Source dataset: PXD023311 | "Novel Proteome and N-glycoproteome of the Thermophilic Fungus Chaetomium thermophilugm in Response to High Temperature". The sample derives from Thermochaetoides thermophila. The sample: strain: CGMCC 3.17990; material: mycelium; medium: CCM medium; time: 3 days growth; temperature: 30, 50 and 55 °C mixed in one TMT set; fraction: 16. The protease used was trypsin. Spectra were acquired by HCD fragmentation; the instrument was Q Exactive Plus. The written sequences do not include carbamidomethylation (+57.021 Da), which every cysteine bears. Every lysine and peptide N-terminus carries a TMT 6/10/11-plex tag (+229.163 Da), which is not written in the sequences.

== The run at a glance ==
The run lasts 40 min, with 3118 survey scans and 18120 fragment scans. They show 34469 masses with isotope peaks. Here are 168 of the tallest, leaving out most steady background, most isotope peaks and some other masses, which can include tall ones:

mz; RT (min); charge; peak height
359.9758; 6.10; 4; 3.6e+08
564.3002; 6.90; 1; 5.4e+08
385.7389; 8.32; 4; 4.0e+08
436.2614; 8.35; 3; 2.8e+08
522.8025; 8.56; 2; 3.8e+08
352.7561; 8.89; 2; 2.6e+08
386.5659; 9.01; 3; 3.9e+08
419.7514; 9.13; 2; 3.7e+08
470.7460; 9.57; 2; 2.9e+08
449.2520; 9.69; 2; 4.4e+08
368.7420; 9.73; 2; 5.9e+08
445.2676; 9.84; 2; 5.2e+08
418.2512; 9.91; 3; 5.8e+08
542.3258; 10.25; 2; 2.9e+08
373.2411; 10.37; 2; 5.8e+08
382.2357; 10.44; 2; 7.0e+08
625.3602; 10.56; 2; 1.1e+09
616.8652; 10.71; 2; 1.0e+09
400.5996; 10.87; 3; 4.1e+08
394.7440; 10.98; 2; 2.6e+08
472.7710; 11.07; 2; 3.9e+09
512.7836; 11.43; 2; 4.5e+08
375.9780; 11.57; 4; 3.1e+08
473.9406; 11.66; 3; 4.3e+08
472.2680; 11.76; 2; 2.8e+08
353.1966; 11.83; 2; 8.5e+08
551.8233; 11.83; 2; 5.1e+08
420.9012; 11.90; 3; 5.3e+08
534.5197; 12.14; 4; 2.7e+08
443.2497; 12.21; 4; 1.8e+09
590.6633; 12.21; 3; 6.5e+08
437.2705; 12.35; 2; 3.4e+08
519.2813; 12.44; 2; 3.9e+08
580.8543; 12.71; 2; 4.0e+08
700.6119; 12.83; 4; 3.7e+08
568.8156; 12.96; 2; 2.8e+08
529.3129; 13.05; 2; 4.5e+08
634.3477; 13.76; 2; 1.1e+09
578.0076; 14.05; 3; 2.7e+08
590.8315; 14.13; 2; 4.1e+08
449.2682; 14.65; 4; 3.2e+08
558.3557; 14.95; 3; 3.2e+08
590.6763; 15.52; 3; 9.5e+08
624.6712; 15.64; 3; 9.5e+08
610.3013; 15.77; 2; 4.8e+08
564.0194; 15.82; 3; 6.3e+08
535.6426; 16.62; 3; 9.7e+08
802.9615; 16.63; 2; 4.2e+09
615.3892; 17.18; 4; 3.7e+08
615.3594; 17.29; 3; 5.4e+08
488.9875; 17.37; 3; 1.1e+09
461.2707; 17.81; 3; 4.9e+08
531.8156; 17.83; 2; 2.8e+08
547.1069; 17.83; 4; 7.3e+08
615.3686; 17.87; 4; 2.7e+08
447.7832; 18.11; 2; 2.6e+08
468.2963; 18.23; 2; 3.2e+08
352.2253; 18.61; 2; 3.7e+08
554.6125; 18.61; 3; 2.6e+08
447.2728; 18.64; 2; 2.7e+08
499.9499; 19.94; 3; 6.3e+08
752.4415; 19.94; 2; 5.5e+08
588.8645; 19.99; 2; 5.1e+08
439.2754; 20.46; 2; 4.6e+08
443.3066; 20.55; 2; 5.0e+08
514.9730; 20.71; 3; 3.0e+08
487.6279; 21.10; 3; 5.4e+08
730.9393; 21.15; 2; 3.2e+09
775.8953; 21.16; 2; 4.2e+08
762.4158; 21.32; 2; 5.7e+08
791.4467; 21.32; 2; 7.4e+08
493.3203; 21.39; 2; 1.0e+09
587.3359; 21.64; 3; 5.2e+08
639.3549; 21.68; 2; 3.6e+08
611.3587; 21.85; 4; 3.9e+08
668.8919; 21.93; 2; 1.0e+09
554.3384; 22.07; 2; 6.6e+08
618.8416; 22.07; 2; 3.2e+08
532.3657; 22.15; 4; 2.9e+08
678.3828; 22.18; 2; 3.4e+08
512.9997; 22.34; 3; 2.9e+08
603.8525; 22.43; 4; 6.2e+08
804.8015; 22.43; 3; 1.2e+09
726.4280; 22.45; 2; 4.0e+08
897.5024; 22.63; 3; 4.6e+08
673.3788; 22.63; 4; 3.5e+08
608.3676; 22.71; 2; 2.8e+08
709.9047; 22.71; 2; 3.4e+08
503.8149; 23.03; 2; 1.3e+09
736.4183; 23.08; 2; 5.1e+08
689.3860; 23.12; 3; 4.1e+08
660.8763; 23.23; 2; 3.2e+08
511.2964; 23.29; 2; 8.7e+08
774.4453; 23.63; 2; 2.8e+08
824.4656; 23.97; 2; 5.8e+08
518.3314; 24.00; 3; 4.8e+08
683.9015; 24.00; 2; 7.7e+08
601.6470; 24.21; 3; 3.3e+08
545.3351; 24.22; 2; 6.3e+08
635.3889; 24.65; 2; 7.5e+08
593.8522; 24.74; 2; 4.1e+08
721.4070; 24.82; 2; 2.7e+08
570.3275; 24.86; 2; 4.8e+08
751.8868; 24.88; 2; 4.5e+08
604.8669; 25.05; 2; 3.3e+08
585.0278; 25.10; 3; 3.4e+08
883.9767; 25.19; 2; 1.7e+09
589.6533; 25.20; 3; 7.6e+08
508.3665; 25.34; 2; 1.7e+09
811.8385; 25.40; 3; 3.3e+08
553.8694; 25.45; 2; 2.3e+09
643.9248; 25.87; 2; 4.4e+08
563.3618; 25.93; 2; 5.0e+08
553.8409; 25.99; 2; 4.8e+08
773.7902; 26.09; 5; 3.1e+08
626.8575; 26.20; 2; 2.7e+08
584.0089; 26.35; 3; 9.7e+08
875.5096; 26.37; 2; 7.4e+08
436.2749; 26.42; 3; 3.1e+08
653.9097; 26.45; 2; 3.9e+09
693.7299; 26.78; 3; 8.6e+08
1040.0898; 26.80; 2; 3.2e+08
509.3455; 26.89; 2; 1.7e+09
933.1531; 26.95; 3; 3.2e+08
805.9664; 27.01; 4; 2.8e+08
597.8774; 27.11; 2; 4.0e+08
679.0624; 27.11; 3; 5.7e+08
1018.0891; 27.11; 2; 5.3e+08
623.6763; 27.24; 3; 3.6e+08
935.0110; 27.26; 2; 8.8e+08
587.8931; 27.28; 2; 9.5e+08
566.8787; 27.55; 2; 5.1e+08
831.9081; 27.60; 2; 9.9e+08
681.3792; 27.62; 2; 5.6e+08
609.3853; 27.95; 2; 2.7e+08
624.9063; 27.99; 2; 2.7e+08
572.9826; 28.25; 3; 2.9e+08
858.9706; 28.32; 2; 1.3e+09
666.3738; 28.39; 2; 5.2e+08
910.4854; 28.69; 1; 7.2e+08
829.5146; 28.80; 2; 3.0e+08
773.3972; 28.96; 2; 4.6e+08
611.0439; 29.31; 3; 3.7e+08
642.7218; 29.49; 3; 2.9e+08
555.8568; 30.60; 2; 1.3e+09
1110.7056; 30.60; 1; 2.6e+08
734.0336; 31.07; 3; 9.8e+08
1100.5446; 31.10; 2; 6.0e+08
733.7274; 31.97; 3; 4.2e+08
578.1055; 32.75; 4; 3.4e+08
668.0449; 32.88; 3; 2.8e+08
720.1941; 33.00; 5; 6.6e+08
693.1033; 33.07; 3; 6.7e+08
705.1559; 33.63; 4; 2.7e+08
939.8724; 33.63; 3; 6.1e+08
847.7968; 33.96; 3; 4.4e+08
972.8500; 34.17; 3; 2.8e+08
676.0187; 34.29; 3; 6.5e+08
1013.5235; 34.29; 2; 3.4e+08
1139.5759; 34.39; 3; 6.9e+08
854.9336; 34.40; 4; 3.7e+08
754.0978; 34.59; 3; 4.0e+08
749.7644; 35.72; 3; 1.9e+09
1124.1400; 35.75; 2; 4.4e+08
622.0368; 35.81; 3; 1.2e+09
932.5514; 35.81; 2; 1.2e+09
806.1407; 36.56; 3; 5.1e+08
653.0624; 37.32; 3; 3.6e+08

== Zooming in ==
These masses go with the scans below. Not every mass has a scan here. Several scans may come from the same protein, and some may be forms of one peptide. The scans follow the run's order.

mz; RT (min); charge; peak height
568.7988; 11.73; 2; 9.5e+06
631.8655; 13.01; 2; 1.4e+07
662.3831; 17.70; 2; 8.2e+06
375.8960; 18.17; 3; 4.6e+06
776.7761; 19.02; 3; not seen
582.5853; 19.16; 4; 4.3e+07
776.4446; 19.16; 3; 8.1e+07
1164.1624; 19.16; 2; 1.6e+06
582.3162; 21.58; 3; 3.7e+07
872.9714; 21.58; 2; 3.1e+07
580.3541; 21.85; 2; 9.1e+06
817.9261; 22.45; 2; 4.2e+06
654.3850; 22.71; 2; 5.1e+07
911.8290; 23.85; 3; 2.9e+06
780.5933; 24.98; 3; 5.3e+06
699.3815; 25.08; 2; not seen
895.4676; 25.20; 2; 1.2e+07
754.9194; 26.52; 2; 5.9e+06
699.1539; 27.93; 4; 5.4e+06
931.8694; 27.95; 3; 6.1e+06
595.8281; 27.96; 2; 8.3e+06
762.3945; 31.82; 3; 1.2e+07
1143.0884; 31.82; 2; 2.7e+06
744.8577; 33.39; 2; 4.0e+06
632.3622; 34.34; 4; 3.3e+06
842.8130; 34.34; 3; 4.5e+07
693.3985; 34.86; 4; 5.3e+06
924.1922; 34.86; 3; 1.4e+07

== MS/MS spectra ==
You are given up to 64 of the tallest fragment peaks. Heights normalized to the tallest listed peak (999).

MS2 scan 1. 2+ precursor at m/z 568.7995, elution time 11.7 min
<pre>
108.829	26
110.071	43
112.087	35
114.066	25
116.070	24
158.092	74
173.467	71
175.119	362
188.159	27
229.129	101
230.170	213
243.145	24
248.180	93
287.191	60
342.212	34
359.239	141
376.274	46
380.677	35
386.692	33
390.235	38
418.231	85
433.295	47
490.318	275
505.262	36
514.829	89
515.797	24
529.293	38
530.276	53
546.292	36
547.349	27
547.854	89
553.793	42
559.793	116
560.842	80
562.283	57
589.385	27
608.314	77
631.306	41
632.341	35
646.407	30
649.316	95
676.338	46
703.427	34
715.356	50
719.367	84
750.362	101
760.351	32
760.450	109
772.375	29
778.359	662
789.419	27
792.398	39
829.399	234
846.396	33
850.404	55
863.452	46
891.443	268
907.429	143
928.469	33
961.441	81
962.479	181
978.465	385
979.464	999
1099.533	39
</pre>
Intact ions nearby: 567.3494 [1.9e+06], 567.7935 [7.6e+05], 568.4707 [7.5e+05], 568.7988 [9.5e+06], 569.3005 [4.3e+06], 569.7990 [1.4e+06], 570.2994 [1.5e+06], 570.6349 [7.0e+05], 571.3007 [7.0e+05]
Fragment ions:
778.359 b5
175.119 y1
891.443 b6
230.170 whole tag
962.479 b7
359.239 y3
559.793 parent-H2O 2+
229.129 y2-NH3
750.362 a5
158.092 y1-NH3
863.452 a6
792.398 y7
112.087 Imm-R-NH3
342.212 y3-NH3
760.351 b5-H2O
What it could be: {"DM[Oxidation]NATLAR": "probable, 90%"}
Protein: F-box domain-containing protein (CTHT_0038520, G0S8L6, Chaetomium thermophilum)

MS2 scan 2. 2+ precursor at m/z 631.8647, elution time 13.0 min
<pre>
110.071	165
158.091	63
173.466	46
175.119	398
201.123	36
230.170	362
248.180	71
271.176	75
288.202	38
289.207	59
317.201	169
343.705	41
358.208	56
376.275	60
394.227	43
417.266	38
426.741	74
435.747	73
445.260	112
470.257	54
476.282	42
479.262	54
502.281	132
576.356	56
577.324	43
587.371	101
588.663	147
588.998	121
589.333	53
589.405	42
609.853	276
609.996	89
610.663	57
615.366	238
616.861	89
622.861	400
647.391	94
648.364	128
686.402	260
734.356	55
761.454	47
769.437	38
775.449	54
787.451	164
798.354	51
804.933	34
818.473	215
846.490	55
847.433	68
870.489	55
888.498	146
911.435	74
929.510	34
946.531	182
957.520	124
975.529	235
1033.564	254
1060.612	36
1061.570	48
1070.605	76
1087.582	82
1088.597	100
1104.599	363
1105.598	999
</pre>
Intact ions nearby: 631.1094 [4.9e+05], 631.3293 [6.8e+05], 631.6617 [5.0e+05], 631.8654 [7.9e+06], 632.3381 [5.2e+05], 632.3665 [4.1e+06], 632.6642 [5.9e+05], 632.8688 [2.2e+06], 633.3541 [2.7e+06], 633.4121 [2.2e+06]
Fragment ions:
622.861 parent-H2O 2+
175.119 y1
230.170 whole tag
686.402 b5
615.366 b4
975.529 b8
818.473 y8
946.531 y9
317.201 b1
787.451 b6
888.498 b7
502.281 b3
648.364 y6
957.520 b8-H2O
445.260 b2
587.371 a4
1070.605 b9-H2O
271.176 y2-NH3
158.091 y1-NH3
289.207 a1
358.208 y3-NH3
870.489 b7-H2O
761.454 y7
577.324 y5
476.282 y4
769.437 b6-H2O
417.266 a2
288.202 y2
201.123 internal SL
929.510 y9-NH3
What it could be: {"SQGIATTSLR": "secure, 99%"}
Protein: D-xylose 1-dehydrogenase (NADP(+), D-xylono-1,5-lactone-forming) (CTHT_0008410, G0S017, Chaetomium thermophilum)

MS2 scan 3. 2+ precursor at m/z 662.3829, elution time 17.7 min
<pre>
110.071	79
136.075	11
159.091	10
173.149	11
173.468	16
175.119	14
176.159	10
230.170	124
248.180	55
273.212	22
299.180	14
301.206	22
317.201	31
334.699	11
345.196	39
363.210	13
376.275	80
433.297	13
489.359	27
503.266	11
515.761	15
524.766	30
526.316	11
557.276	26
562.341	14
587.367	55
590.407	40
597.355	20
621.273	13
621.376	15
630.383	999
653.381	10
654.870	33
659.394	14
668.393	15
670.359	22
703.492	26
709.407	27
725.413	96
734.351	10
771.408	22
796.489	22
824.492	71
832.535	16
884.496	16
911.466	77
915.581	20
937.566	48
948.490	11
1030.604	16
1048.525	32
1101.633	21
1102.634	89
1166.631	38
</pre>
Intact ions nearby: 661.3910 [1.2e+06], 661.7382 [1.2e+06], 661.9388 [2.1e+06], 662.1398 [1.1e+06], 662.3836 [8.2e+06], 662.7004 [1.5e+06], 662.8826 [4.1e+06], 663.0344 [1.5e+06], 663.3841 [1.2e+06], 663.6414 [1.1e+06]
Fragment ions:
630.383 parent-CH4SO 2+
230.170 whole tag
376.275 y1
590.407 y3
345.196 b1
317.201 a1
489.359 y2
557.276 b3-CH4SO
703.492 y4
670.359 b4-CH4SO
771.408 b5-CH4SO
884.496 b6-CH4SO
832.535 y5
621.273 b3
948.490 b6
653.381 parent-H2O 2+
734.351 b4
What it could be: {"DM[Oxidation]EITIK": "probable, 90%"}
Protein: Uncharacterized protein (CTHT_0045800, G0S9G5, Chaetomium thermophilum)

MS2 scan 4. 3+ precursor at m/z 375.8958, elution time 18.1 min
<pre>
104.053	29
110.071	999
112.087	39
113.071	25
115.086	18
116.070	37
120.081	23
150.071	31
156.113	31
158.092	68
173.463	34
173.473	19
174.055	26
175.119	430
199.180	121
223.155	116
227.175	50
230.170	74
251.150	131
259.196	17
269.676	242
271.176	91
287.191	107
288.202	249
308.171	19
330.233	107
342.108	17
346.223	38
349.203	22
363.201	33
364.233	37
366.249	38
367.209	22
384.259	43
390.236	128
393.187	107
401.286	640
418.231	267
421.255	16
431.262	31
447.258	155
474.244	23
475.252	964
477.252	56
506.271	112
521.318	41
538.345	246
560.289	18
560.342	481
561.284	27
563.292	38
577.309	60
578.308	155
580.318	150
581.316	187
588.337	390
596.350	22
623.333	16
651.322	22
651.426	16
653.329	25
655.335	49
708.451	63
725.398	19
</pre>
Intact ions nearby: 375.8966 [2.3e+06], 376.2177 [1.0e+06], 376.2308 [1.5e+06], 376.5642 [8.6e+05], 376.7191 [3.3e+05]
Fragment ions:
110.071 Imm-H
475.252 b3
401.286 y3
560.342 a4
175.119 y1
588.337 b4
418.231 b2
288.202 y2
538.345 y4
269.676 y4 2+
447.258 a3
251.150 internal LH
390.236 a2
199.180 internal LI-CO
223.155 internal LH-CO
287.191 b1
271.176 y2-NH3
230.170 whole tag
158.092 y1-NH3
708.451 y6
227.175 internal LI
384.259 y3-NH3
521.318 y4-NH3
112.087 Imm-R-NH3
364.233 internal LHL
363.201 b5 2+
104.053 Imm-M
308.171 internal GLH
725.398 b5
259.196 a1
421.255 internal GLHL
651.426 y5
What it could be: {"GMGLHLIR": "secure, 99%"}
Protein: Uncharacterized protein (CTHT_0022180, G0S413, Chaetomium thermophilum)

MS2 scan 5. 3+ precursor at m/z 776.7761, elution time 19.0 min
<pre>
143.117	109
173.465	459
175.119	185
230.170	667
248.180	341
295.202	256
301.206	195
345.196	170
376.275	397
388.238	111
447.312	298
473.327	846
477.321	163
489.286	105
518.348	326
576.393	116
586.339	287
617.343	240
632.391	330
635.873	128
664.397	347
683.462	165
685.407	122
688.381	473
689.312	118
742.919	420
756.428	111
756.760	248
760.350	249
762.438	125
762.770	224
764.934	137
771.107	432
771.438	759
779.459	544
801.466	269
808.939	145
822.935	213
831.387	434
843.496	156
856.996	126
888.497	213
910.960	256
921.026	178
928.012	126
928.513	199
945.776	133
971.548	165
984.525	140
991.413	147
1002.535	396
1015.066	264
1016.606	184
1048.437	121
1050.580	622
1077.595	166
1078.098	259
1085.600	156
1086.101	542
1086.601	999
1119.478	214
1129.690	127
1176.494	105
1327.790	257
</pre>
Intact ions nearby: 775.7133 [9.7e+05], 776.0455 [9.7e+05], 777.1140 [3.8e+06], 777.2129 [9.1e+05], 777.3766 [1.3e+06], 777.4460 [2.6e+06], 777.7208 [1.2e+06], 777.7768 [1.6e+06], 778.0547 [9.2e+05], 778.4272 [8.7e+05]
Fragment ions:
473.327 y2
230.170 whole tag
742.919 b10 2+
376.275 y1
586.339 b7 2+
822.935 b11 2+
928.513 b13 2+ 13C
345.196 b1
683.462 y4
843.496 y5
635.873 b8 2+
928.012 b13 2+
685.407 b9 2+
What it could be: {"DSPGKVEVVDCPIPK as its M+1 isotope": "secure, 99%"}
Protein: D-xylose 1-dehydrogenase (NADP(+), D-xylono-1,5-lactone-forming) (CTHT_0008410, G0S017, Chaetomium thermophilum)

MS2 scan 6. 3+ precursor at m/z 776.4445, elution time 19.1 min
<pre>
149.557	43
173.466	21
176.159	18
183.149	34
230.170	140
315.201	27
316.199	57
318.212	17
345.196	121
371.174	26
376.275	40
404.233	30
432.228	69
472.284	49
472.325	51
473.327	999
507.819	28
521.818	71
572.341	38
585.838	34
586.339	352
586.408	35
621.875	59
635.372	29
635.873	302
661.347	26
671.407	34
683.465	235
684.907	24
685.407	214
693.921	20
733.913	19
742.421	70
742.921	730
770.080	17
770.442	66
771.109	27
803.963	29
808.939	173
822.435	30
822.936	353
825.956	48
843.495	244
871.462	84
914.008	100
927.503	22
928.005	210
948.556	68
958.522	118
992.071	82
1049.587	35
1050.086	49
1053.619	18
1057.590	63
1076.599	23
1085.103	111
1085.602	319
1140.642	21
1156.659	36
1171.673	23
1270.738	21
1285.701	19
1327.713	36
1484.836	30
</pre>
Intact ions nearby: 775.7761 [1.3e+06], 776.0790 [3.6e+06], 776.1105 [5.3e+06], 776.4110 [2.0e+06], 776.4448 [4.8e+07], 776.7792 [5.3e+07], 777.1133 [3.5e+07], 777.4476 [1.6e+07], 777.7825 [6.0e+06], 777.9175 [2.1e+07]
Fragment ions:
473.327 y2
742.921 b10 2+
822.936 b11 2+
586.339 b7 2+
635.873 b8 2+
843.495 y5
683.465 y4
685.407 b9 2+
928.005 b13 2+
230.170 whole tag
345.196 b1
958.522 y6
871.462 b12 2+
992.071 y14 2+
521.818 b6 2+
432.228 b2
948.556 y13 2+
770.442 parent-H2O 3+
1057.590 y7
472.284 b5 2+
376.275 y1
1156.659 y8
586.408 y3
404.233 a2
1484.836 b10
371.174 internal CPI
1171.673 b7
1270.738 b8
733.913 b10-H2O 2+
1285.701 y9
What it could be: {"DSPGKVEVVDCPIPK": "secure, 99%"}
Protein: D-xylose 1-dehydrogenase (NADP(+), D-xylono-1,5-lactone-forming) (CTHT_0008410, G0S017, Chaetomium thermophilum)

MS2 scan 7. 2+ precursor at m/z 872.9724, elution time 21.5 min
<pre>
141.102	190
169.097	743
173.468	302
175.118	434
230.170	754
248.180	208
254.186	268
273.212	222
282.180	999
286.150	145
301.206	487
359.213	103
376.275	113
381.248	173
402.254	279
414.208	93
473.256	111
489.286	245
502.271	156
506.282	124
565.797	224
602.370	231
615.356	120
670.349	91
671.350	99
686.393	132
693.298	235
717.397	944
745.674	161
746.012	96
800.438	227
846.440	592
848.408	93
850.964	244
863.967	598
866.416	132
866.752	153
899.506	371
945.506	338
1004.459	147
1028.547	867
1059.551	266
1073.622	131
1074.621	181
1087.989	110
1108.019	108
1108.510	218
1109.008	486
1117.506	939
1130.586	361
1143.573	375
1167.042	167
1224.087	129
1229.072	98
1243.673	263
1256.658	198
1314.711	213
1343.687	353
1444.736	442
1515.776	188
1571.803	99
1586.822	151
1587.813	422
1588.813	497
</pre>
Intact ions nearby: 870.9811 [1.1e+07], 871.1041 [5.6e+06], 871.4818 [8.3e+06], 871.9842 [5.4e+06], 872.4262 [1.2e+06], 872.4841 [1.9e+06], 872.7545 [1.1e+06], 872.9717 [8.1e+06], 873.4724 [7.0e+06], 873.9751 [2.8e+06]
Fragment ions:
717.397 b5
1028.547 y9
230.170 whole tag
863.967 parent-H2O 2+
846.440 b6
301.206 b1
1444.736 y13
175.118 y1
1143.573 y10
899.506 y8
1130.586 b9
1343.687 y12
945.506 b7
402.254 b2
1059.551 b8
1243.673 b10
489.286 b3
602.370 b4
800.438 y7
273.212 a1
1314.711 b11
1256.658 y11
502.271 y4
286.150 y2-NH3
686.393 y6
615.356 y5
414.208 y3-NH3
What it could be: {"ATSLDEVNALAQQR": "secure, 99%"}
Protein: Acireductone dioxygenase (ADI1, G0S532, Chaetomium thermophilum)

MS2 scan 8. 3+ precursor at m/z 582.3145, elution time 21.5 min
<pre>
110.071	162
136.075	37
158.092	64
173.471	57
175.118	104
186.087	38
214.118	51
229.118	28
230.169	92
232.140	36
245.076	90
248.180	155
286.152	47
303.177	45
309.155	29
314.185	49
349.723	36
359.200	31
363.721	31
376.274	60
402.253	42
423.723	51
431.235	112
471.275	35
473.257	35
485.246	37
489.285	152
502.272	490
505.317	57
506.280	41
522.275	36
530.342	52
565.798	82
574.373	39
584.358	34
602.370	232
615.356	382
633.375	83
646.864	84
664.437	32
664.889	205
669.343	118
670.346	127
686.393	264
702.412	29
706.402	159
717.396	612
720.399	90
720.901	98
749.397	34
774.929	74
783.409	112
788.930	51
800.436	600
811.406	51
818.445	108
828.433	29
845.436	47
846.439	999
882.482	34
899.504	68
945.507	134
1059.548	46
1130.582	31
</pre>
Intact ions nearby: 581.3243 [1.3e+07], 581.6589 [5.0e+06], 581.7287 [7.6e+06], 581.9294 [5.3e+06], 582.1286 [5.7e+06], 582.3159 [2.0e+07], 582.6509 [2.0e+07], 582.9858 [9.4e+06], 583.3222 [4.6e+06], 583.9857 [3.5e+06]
Same neutral mass as scan 7, in a different charge state and at about the same time. Recurring here: scan 7's b8, b9, y1, y4, y5, y6, y7 and y8.
Fragment ions:
846.439 b6
717.396 b5
800.436 y7
502.272 y4
615.356 y5
686.393 y6
602.370 b4
489.285 b3
945.507 b7
431.235 y3
783.409 y7-NH3
818.445 a6
175.118 y1
230.169 whole tag
245.076 internal DE
899.504 y8
158.092 y1-NH3
214.118 internal VN
286.152 y2-NH3
1059.548 b8
303.177 y2
402.253 b2
574.373 a4
186.087 internal NA
485.246 y4-NH3
471.275 b3-H2O
882.482 y8-NH3
584.358 b4-H2O
1130.582 b9
828.433 b6-H2O
229.118 internal LD
What it could be: {"ATSLDEVNALAQQR": "secure, 99%"}
Protein: Acireductone dioxygenase (ADI1, G0S532, Chaetomium thermophilum)

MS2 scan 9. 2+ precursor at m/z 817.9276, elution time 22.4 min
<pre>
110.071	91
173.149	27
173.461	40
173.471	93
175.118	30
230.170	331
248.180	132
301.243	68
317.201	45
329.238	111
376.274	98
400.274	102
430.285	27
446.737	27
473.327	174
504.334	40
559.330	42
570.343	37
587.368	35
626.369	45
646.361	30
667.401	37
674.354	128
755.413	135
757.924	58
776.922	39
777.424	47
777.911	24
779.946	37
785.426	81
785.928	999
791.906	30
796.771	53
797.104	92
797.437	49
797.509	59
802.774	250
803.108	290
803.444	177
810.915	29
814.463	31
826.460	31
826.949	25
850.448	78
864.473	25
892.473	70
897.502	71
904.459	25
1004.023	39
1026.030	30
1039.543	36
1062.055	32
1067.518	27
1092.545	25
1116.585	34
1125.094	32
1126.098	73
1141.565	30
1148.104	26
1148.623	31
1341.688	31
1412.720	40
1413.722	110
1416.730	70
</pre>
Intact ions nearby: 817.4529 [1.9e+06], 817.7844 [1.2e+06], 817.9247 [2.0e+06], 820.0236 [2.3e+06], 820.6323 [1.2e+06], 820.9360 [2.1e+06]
Fragment ions:
785.928 parent-CH4SO 2+
230.170 whole tag
674.354 b4
376.274 y1
897.502 y5-CH4SO
797.437 y4-NH3
317.201 b1
559.330 b3
504.334 y2
667.401 y3
814.463 y4
646.361 a4
1141.565 y7-CH4SO
1067.518 b7-CH4SO
430.285 b2
904.459 b6-CH4SO
What it could be: {"SLEDM[Oxidation]FYQK": "probable, 90%"}
Protein: V-type proton ATPase subunit (CTHT_0006530, G0RYF7, Chaetomium thermophilum)

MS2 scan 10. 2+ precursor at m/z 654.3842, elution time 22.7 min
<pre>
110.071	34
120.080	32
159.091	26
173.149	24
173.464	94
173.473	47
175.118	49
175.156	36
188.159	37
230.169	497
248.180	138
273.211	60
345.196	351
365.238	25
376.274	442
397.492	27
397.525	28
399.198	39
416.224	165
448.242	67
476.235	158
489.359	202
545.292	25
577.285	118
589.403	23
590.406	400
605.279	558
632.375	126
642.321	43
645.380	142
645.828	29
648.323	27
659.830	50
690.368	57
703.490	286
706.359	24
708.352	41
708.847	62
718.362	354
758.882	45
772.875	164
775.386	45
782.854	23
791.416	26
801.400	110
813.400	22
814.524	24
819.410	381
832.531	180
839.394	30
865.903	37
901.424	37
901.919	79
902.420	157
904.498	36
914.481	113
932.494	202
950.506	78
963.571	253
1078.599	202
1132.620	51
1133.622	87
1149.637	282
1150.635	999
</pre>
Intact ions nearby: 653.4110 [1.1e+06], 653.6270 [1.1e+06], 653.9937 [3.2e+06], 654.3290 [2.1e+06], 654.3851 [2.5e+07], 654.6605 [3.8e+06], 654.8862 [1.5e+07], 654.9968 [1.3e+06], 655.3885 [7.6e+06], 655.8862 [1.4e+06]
Relative to scan 3, the neutral mass is about 16.00 Da lighter. The peaks in common include scan 3's b1, y1, y2, y3, y4 and y5. Shifted by that mass: scan 3's b3 to 605.279, b4 to 718.362, b6 to 932.494.
Fragment ions:
605.279 b3
230.169 whole tag
376.274 y1
590.406 y3
819.410 b5
718.362 b4
345.196 b1
703.490 y4
963.571 y6
489.359 y2
932.494 b6
832.531 y5
476.235 b2
645.380 parent-H2O 2+
577.285 a3
914.481 b6-H2O
801.400 b5-H2O
448.242 a2
690.368 a4
904.498 a6
791.416 a5
814.524 y5-H2O
What it could be: {"DMEITIK": "secure, 99%"}
Protein: Uncharacterized protein (CTHT_0045800, G0S9G5, Chaetomium thermophilum)

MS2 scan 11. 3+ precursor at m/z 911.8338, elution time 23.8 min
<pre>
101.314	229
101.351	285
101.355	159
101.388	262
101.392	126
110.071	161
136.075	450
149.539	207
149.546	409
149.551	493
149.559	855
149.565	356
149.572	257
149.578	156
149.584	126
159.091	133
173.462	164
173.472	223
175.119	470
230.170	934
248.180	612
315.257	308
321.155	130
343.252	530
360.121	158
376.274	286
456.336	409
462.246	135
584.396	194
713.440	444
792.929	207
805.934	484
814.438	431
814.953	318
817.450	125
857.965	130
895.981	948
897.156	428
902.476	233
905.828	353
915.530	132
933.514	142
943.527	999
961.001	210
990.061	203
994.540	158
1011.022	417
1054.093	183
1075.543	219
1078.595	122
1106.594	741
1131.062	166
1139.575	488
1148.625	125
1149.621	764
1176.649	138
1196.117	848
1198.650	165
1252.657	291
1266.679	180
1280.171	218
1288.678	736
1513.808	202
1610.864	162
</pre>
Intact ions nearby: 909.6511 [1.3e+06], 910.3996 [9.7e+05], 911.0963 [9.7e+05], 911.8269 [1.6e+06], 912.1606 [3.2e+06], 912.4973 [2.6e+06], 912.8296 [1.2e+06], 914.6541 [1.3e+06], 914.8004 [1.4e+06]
Fragment ions:
943.527 b6
895.981 y15 2+
230.170 whole tag
1196.117 y20 2+
1149.621 y10
1106.594 b7
343.252 b1
1139.575 y19 2+
805.934 y14-NH3 2+
175.119 y1
136.075 Imm-Y
713.440 b4
814.438 y14 2+
1011.022 y17 2+
456.336 b2
905.828 parent-H2O 3+
315.257 a1
1075.543 y18 2+
1280.171 b20 2+
792.929 b11 2+
990.061 b15 2+
1513.808 y13-NH3
584.396 b3
1054.093 b16 2+
1131.062 y19-NH3 2+
1198.650 b19 2+
1610.864 y14-NH3
933.514 b14 2+
915.530 a6
321.155 y2-NH3
1078.595 a7
What it could be: {"LLQETEYPPQRPALLQTSTYR": "probable, 90%"}
Protein: Meiotically up-regulated protein Msb1/Mug8 domain-containing protein (CTHT_0057410, G0SCJ0, Chaetomium thermophilum)

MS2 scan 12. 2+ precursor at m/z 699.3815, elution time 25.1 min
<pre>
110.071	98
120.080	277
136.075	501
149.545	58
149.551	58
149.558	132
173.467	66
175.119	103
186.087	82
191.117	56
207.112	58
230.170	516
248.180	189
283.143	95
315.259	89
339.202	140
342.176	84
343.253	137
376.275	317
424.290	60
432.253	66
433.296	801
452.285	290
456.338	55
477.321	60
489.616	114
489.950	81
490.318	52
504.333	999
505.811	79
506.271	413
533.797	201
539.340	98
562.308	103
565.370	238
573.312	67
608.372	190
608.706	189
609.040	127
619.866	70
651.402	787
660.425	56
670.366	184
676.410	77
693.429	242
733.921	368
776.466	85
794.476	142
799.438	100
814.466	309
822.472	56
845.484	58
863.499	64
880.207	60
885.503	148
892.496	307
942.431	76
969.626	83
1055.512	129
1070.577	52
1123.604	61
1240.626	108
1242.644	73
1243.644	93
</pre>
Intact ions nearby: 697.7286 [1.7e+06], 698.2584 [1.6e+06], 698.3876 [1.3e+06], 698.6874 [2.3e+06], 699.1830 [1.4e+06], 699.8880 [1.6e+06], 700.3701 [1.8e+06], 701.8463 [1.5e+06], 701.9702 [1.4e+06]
Fragment ions:
230.170 whole tag
136.075 Imm-Y
506.271 y4
892.496 b6
120.080 Imm-F
343.253 b1
1055.512 y9
175.119 y1
315.259 a1
342.176 y3-NH3
942.431 y8
456.338 b2
What it could be: {"IIGYTDFPSR": "secure, 99%"}
Protein: NAD(P) transhydrogenase, mitochondrial (CTHT_0027680, G0S774, Chaetomium thermophilum)

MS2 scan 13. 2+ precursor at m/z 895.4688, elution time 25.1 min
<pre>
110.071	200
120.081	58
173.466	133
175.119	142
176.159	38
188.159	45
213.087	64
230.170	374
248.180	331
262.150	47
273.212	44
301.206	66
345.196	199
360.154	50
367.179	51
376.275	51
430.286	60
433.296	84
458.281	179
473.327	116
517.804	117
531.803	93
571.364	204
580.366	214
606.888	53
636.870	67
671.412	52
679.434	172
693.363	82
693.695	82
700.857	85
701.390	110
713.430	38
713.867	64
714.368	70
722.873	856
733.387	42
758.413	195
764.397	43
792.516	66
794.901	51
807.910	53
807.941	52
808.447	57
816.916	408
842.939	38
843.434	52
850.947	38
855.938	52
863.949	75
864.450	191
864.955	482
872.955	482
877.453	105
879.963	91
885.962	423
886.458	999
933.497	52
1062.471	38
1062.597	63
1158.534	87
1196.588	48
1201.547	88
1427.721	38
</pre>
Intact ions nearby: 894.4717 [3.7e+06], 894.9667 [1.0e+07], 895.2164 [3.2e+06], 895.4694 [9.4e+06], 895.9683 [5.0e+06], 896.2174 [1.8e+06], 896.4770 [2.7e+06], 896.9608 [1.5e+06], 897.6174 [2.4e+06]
Fragment ions: none
What it could be: no peptide assigned

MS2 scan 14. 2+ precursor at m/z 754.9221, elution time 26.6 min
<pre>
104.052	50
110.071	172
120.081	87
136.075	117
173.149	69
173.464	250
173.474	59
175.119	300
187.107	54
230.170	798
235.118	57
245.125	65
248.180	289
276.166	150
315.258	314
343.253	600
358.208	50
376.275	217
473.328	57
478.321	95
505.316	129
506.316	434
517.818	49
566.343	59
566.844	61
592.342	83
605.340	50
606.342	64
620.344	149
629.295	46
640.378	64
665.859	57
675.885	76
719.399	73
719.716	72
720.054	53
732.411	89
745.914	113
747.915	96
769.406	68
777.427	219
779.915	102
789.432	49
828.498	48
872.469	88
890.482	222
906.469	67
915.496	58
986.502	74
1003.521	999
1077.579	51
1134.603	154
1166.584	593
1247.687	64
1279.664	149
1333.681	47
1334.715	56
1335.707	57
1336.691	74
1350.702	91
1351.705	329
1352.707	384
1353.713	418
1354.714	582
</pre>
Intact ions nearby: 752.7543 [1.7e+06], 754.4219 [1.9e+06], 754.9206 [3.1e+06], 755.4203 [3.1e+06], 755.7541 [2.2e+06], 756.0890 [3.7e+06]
Fragment ions:
1003.521 y9
230.170 whole tag
343.253 b1
1166.584 y10
506.316 b2
315.258 a1
175.119 y1
890.482 b6
777.427 y7
1134.603 b8
136.075 Imm-Y
745.914 parent-H2O 2+
478.321 a2
732.411 b4
872.469 b6-H2O
986.502 y9-NH3
906.469 y8
245.125 y2-NH3
1247.687 b9
1335.707 b10 13C
1334.715 b10
358.208 y3-NH3
104.052 Imm-M
789.432 b5
629.295 internal PEGTLM
What it could be: {"LYPEGTLMLSR": "secure, 99%"}
Protein: V-type proton ATPase subunit (CTHT_0006530, G0RYF7, Chaetomium thermophilum)

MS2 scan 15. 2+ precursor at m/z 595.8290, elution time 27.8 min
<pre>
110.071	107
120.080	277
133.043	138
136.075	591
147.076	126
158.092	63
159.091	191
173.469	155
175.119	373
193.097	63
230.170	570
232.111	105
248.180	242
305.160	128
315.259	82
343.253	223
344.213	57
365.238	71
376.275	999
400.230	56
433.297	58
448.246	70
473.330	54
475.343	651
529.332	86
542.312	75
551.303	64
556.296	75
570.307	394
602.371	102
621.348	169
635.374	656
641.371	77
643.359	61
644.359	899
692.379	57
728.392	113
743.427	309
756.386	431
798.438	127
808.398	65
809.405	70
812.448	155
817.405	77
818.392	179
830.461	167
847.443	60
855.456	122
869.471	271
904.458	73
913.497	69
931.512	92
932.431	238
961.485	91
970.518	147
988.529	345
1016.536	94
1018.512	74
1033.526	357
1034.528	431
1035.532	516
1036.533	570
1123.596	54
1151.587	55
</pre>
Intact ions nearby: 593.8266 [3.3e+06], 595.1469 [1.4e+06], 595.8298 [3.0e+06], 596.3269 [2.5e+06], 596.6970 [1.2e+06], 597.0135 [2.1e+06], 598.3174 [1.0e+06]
Fragment ions:
230.170 whole tag
756.386 b5
570.307 b4
175.119 y1
120.080 Imm-F
869.471 b6
159.091 Imm-W
621.348 y4
305.160 y2-NH3
728.392 a5
1016.536 b7
542.312 a4
904.458 y7
158.092 y1-NH3
847.443 y6
344.213 b2
What it could be: {"GGPEWLFR": "secure, 99%"}
Protein: Uncharacterized protein (CTHT_0018580, G0S2V1, Chaetomium thermophilum)

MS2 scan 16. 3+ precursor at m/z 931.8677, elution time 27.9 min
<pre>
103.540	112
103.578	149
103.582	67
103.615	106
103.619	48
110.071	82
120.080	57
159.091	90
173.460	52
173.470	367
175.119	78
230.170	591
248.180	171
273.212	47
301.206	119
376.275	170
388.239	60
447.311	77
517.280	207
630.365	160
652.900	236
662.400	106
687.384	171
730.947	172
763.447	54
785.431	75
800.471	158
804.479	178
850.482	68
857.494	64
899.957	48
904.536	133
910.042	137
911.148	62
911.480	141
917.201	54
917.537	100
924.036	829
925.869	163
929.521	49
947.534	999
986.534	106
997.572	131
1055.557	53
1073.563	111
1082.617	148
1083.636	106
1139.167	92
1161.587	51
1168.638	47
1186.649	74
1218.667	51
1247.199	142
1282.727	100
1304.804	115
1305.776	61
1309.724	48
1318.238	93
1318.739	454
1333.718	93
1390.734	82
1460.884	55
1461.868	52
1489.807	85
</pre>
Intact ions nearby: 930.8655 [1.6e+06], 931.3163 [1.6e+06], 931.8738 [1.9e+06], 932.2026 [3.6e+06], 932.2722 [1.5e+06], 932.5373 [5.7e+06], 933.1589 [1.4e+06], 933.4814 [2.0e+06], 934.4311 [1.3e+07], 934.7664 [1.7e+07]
Fragment ions:
947.534 y8
924.036 b14 2+
230.170 whole tag
652.900 y9 2+
517.280 b3
804.479 y12 2+
730.947 y11 2+
687.384 b5
376.275 y1
925.869 parent-H2O 3+
630.365 b4
800.471 b6
1082.617 y18 2+
1247.199 y21 2+
904.536 y14 2+
997.572 y16 2+
301.206 b1
1304.804 y9
1073.563 b9
662.400 y5
986.534 b8
1333.718 b11
1139.167 y19 2+
1489.807 b13
1390.734 b12
447.311 y2
1186.649 b10
850.482 y7
857.494 b7
388.239 b2
120.080 Imm-F
1460.884 y11
763.447 y6
1055.557 b9-H2O
929.521 y8-H2O
1168.638 b10-H2O
273.212 a1
What it could be: {"ASELGLGESIFGVKPSTGGTAK": "secure, 99%"}
Protein: Programmed cell death protein 2 C-terminal domain-containing protein (CTHT_0019110, G0S2Z8, Chaetomium thermophilum)

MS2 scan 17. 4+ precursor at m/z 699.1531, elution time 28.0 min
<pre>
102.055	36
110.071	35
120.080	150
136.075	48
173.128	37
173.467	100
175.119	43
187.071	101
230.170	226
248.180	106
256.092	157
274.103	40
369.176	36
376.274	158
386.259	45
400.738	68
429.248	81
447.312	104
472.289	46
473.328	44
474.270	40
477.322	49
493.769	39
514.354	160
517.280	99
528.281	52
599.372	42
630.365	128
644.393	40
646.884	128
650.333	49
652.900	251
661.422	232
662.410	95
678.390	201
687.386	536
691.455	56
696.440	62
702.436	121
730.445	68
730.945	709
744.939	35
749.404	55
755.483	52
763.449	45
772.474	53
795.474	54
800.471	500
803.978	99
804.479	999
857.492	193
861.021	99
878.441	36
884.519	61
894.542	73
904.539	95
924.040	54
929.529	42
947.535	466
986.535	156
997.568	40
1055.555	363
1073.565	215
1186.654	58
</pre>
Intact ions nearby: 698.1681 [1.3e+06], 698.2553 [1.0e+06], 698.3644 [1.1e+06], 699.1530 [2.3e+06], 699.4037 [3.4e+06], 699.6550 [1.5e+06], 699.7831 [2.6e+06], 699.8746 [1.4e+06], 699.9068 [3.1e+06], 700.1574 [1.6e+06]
The same neutral mass as scan 16, in a different charge state and at about the same time. Recurring here: that scan's y2, y6, y8, y9 2+, y11 2+, y12 2+, y14 2+ and y16 2+.
Fragment ions:
804.479 y12 2+
730.945 y11 2+
687.386 b5
800.471 b6
947.535 y8
1055.555 b9-H2O
652.900 y9 2+
661.422 internal FGVK
230.170 whole tag
1073.565 b9
857.492 b7
514.354 internal GVK
376.274 y1
256.092 internal GES-H2O
986.535 b8
120.080 Imm-F
630.365 b4
702.436 y10 2+
447.312 y2
187.071 internal GE
517.280 b3
861.021 y13 2+
904.539 y14 2+
1186.654 b10
795.474 y12-H2O 2+
924.040 b14 2+
772.474 a6
763.449 y6
929.529 y8-H2O
274.103 internal GES
474.270 y8 2+
997.568 y16 2+
644.393 y5-H2O
102.055 Imm-E
What it could be: {"ASELGLGESIFGVKPSTGGTAK": "secure, 99%"}
Protein: Programmed cell death protein 2 C-terminal domain-containing protein (CTHT_0019110, G0S2Z8, Chaetomium thermophilum)

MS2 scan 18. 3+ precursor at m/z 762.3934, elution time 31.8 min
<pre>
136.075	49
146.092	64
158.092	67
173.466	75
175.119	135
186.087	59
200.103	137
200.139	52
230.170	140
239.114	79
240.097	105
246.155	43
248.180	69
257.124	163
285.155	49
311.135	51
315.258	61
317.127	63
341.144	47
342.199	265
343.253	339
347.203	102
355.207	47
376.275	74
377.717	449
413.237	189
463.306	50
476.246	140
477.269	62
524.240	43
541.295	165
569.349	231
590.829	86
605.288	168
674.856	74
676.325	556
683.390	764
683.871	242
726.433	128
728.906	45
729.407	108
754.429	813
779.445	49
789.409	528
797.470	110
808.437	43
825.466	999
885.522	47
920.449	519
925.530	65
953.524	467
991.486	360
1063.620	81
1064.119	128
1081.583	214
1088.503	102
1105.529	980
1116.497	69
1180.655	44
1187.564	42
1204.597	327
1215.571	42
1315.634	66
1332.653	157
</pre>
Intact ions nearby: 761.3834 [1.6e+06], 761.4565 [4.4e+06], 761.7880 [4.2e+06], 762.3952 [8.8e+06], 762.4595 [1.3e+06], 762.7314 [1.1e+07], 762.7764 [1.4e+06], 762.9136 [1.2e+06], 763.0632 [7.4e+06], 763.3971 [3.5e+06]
Fragment ions:
825.466 b6
1105.529 y10
754.429 b5
683.390 b4
676.325 y6
789.409 y7
920.449 y8
953.524 b7
991.486 y9
343.253 b1
1204.597 y11
569.349 b3
1081.583 b8
605.288 y5
257.124 internal QQ
1332.653 y12
230.170 whole tag
476.246 y4
200.103 internal AQ
175.119 y1
726.433 a5
797.470 a6
347.203 y3
1088.503 y10-NH3
158.092 y1-NH3
1315.634 y12-NH3
925.530 a7
317.127 internal NAM
315.258 a1
186.087 internal NA
285.155 internal VNA
341.144 internal PEN
1180.655 b9
808.437 b6-NH3
246.155 y2
1187.564 y11-NH3
What it could be: {"LPENAAQQVNAMIAEETAR": "secure, 99%"}
Protein: Meiotically up-regulated protein Msb1/Mug8 domain-containing protein (CTHT_0057410, G0SCJ0, Chaetomium thermophilum)

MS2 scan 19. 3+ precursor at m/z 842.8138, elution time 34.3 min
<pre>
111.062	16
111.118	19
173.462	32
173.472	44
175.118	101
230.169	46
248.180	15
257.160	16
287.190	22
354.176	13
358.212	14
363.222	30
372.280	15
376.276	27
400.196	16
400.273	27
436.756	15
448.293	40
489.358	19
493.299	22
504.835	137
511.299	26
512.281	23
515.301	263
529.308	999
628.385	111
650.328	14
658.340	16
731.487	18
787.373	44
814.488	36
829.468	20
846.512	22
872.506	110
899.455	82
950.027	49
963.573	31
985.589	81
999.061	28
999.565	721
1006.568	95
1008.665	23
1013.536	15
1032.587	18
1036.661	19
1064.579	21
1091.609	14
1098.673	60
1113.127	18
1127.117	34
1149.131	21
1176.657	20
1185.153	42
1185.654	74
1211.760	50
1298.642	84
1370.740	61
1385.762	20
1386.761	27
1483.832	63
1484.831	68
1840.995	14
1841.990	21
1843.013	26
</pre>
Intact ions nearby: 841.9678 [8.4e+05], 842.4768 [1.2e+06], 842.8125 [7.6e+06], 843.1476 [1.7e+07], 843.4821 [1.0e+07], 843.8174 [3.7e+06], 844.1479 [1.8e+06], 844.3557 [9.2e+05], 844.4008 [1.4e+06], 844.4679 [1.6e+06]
Fragment ions:
529.308 y5
999.565 b16 2+
515.301 b3
628.385 b4
872.506 b6
175.118 y1
1006.568 y18 2+
1298.642 y12-NH3
899.455 y9
985.589 b7
1098.673 b8
1211.760 b9
950.027 y17 2+
230.169 whole tag
814.488 b12 2+
1127.117 b19 2+
400.273 b2
511.299 y5-H2O
512.281 y5-NH3
287.190 b1
1176.657 b20 2+
658.340 y12 2+
257.160 y2-NH3
372.280 a2
358.212 internal LPF
1091.609 b18 2+
What it could be: {"GLDLPFLLLPYRPASDPSAVR": "secure, 99%"}
Protein: Meiotically up-regulated protein Msb1/Mug8 domain-containing protein (CTHT_0057410, G0SCJ0, Chaetomium thermophilum)

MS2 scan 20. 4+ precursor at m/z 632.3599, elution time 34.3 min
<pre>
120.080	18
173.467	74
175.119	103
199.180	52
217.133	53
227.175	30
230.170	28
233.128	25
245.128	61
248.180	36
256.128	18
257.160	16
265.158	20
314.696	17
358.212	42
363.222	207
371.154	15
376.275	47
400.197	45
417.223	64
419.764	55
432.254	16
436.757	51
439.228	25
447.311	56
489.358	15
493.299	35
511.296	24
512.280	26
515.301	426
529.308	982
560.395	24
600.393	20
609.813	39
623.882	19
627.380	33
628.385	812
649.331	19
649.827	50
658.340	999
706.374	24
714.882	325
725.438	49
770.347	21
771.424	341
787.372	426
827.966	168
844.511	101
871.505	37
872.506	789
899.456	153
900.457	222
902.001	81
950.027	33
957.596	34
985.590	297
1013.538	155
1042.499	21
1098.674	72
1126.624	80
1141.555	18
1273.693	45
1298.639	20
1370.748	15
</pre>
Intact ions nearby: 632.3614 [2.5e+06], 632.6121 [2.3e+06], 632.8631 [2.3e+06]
The same neutral mass as scan 19, at another charge and at about the same time. Recurring here: that scan's b6, b7, b8, y1, y5, y9, y12 2+ and y17 2+.
Fragment ions:
658.340 y12 2+
529.308 y5
628.385 b4
872.506 b6
515.301 b3
771.424 y14 2+
714.882 y13 2+
985.590 b7
827.966 y15 2+
899.456 y9
175.119 y1
844.511 a6
1098.674 b8
417.223 internal PYR
245.128 internal PF
217.133 internal PF-CO
199.180 internal LL-CO
649.827 y12-NH3 2+
725.438 b5
358.212 internal LPF
609.813 y11 2+
957.596 a7
950.027 y17 2+
227.175 internal LL
230.170 whole tag
512.280 y5-NH3
439.228 y12 3+
706.374 y13-NH3 2+
511.296 y5-H2O
1298.639 y12-NH3
600.393 a4
265.158 y5 2+
649.331 y12-H2O 2+
256.128 internal PAS
120.080 Imm-F
432.254 y4
257.160 y2-NH3
371.154 internal PASD
What it could be: {"GLDLPFLLLPYRPASDPSAVR": "secure, 99%"}
Protein: Meiotically up-regulated protein Msb1/Mug8 domain-containing protein (CTHT_0057410, G0SCJ0, Chaetomium thermophilum)

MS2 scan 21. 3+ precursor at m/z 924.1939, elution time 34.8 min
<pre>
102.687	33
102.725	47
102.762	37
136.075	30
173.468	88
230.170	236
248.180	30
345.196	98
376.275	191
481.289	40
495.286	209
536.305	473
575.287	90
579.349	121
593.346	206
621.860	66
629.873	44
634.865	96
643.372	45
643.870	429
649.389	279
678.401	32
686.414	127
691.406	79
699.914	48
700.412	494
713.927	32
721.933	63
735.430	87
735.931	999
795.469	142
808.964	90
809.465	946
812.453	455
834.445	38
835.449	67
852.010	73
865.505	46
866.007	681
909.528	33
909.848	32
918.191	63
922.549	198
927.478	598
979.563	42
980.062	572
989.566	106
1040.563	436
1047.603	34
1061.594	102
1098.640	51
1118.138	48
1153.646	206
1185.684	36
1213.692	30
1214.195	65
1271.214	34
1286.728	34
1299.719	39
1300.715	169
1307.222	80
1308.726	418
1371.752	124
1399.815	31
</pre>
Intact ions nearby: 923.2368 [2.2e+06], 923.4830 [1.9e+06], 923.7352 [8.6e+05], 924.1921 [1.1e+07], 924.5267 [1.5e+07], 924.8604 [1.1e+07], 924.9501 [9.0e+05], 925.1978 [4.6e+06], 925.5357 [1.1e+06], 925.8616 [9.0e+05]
Fragment ions:
735.931 b10 2+
809.465 b11 2+
866.007 b12 2+
927.478 y5
980.062 b14 2+
700.412 b9 2+
536.305 y2
812.453 y4
1040.563 y6
643.870 b8 2+
649.389 y3
230.170 whole tag
495.286 b5 2+
593.346 b7 2+
1153.646 y7
922.549 b13 2+
376.275 y1
1300.715 y8
1371.752 y9
989.566 b5
1061.594 b15 2+
345.196 b1
634.865 b8-H2O 2+
575.287 b3
691.406 b9-H2O 2+
1214.195 y17 2+ 13C
918.191 parent-H2O 3+
1098.640 y15 2+
1118.138 b16 2+
1185.684 b7
1286.728 b8
1399.815 b9
1213.692 y17 2+
136.075 Imm-Y
What it could be: {"DTEGKPVTIAFLIDYICK": "secure, 99%"}
Protein: Ubiquitin-related modifier 1 (URM1, G0SE11, Chaetomium thermophilum)

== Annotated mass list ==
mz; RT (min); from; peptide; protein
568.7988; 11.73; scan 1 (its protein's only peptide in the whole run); DM[Oxidation]NATLAR; F-box domain-containing protein (G0S8L6) (rests on one peptide)
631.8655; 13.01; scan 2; SQGIATTSLR; D-xylose 1-dehydrogenase (NADP(+), D-xylono-1,5-lactone-forming) (G0S017)
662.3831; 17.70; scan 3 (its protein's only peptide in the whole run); DM[Oxidation]EITIK; Uncharacterized protein (G0S9G5) (rests on one peptide)
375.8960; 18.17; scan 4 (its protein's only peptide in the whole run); GMGLHLIR; Uncharacterized protein (G0S413) (rests on one peptide)
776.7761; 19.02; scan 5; DSPGKVEVVDCPIPK as its M+1 isotope; D-xylose 1-dehydrogenase (NADP(+), D-xylono-1,5-lactone-forming) (G0S017)
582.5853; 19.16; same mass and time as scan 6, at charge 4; DSPGKVEVVDCPIPK; D-xylose 1-dehydrogenase (NADP(+), D-xylono-1,5-lactone-forming) (G0S017)
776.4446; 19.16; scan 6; DSPGKVEVVDCPIPK; D-xylose 1-dehydrogenase (NADP(+), D-xylono-1,5-lactone-forming) (G0S017)
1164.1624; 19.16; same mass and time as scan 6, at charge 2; DSPGKVEVVDCPIPK; D-xylose 1-dehydrogenase (NADP(+), D-xylono-1,5-lactone-forming) (G0S017)
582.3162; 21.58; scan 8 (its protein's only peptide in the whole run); ATSLDEVNALAQQR; ADI1 (rests on one peptide)
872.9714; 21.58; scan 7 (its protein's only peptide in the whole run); ATSLDEVNALAQQR; ADI1 (rests on one peptide)
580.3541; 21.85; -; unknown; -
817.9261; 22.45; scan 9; SLEDM[Oxidation]FYQK; V-type proton ATPase subunit (G0RYF7)
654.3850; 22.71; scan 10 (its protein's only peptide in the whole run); DMEITIK; Uncharacterized protein (G0S9G5) (rests on one peptide)
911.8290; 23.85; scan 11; LLQETEYPPQRPALLQTSTYR; Meiotically up-regulated protein Msb1/Mug8 domain-containing protein (G0SCJ0)
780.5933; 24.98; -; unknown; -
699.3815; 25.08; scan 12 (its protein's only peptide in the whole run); IIGYTDFPSR; NAD(P) transhydrogenase, mitochondrial (G0S774) (rests on one peptide)
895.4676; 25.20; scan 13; unknown; -
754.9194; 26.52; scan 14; LYPEGTLMLSR; V-type proton ATPase subunit (G0RYF7)
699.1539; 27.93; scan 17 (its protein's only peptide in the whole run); ASELGLGESIFGVKPSTGGTAK; Programmed cell death protein 2 C-terminal domain-containing protein (G0S2Z8) (rests on one peptide)
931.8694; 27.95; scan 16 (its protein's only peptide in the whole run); ASELGLGESIFGVKPSTGGTAK; Programmed cell death protein 2 C-terminal domain-containing protein (G0S2Z8) (rests on one peptide)
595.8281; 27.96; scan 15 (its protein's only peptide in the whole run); GGPEWLFR; Uncharacterized protein (G0S2V1) (rests on one peptide)
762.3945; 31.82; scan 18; LPENAAQQVNAMIAEETAR; Meiotically up-regulated protein Msb1/Mug8 domain-containing protein (G0SCJ0)
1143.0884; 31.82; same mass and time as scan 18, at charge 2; LPENAAQQVNAMIAEETAR; Meiotically up-regulated protein Msb1/Mug8 domain-containing protein (G0SCJ0)
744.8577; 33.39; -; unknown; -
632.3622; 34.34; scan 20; GLDLPFLLLPYRPASDPSAVR; Meiotically up-regulated protein Msb1/Mug8 domain-containing protein (G0SCJ0)
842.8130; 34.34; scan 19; GLDLPFLLLPYRPASDPSAVR; Meiotically up-regulated protein Msb1/Mug8 domain-containing protein (G0SCJ0)
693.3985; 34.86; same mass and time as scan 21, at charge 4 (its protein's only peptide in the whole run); DTEGKPVTIAFLIDYICK; URM1 (rests on one peptide)
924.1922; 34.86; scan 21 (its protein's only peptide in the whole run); DTEGKPVTIAFLIDYICK; URM1 (rests on one peptide)

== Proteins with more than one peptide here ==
- Scans 2, 5 and 6: 2 peptides of D-xylose 1-dehydrogenase (NADP(+), D-xylono-1,5-lactone-forming) (CTHT_0008410, G0S017, Chaetomium thermophilum). These scans cover residues 252-261 and 303-317 of its 391 residues.
- Scans 9 and 14: 2 peptides of V-type proton ATPase subunit (CTHT_0006530, G0RYF7, Chaetomium thermophilum). These scans cover residues 247-257 and 303-311 of its 365 residues.
- Scans 11, 18, 19 and 20: 3 peptides of Meiotically up-regulated protein Msb1/Mug8 domain-containing protein (CTHT_0057410, G0SCJ0, Chaetomium thermophilum). These scans cover residues 62-82, 256-276 and 791-809 of its 1063 residues.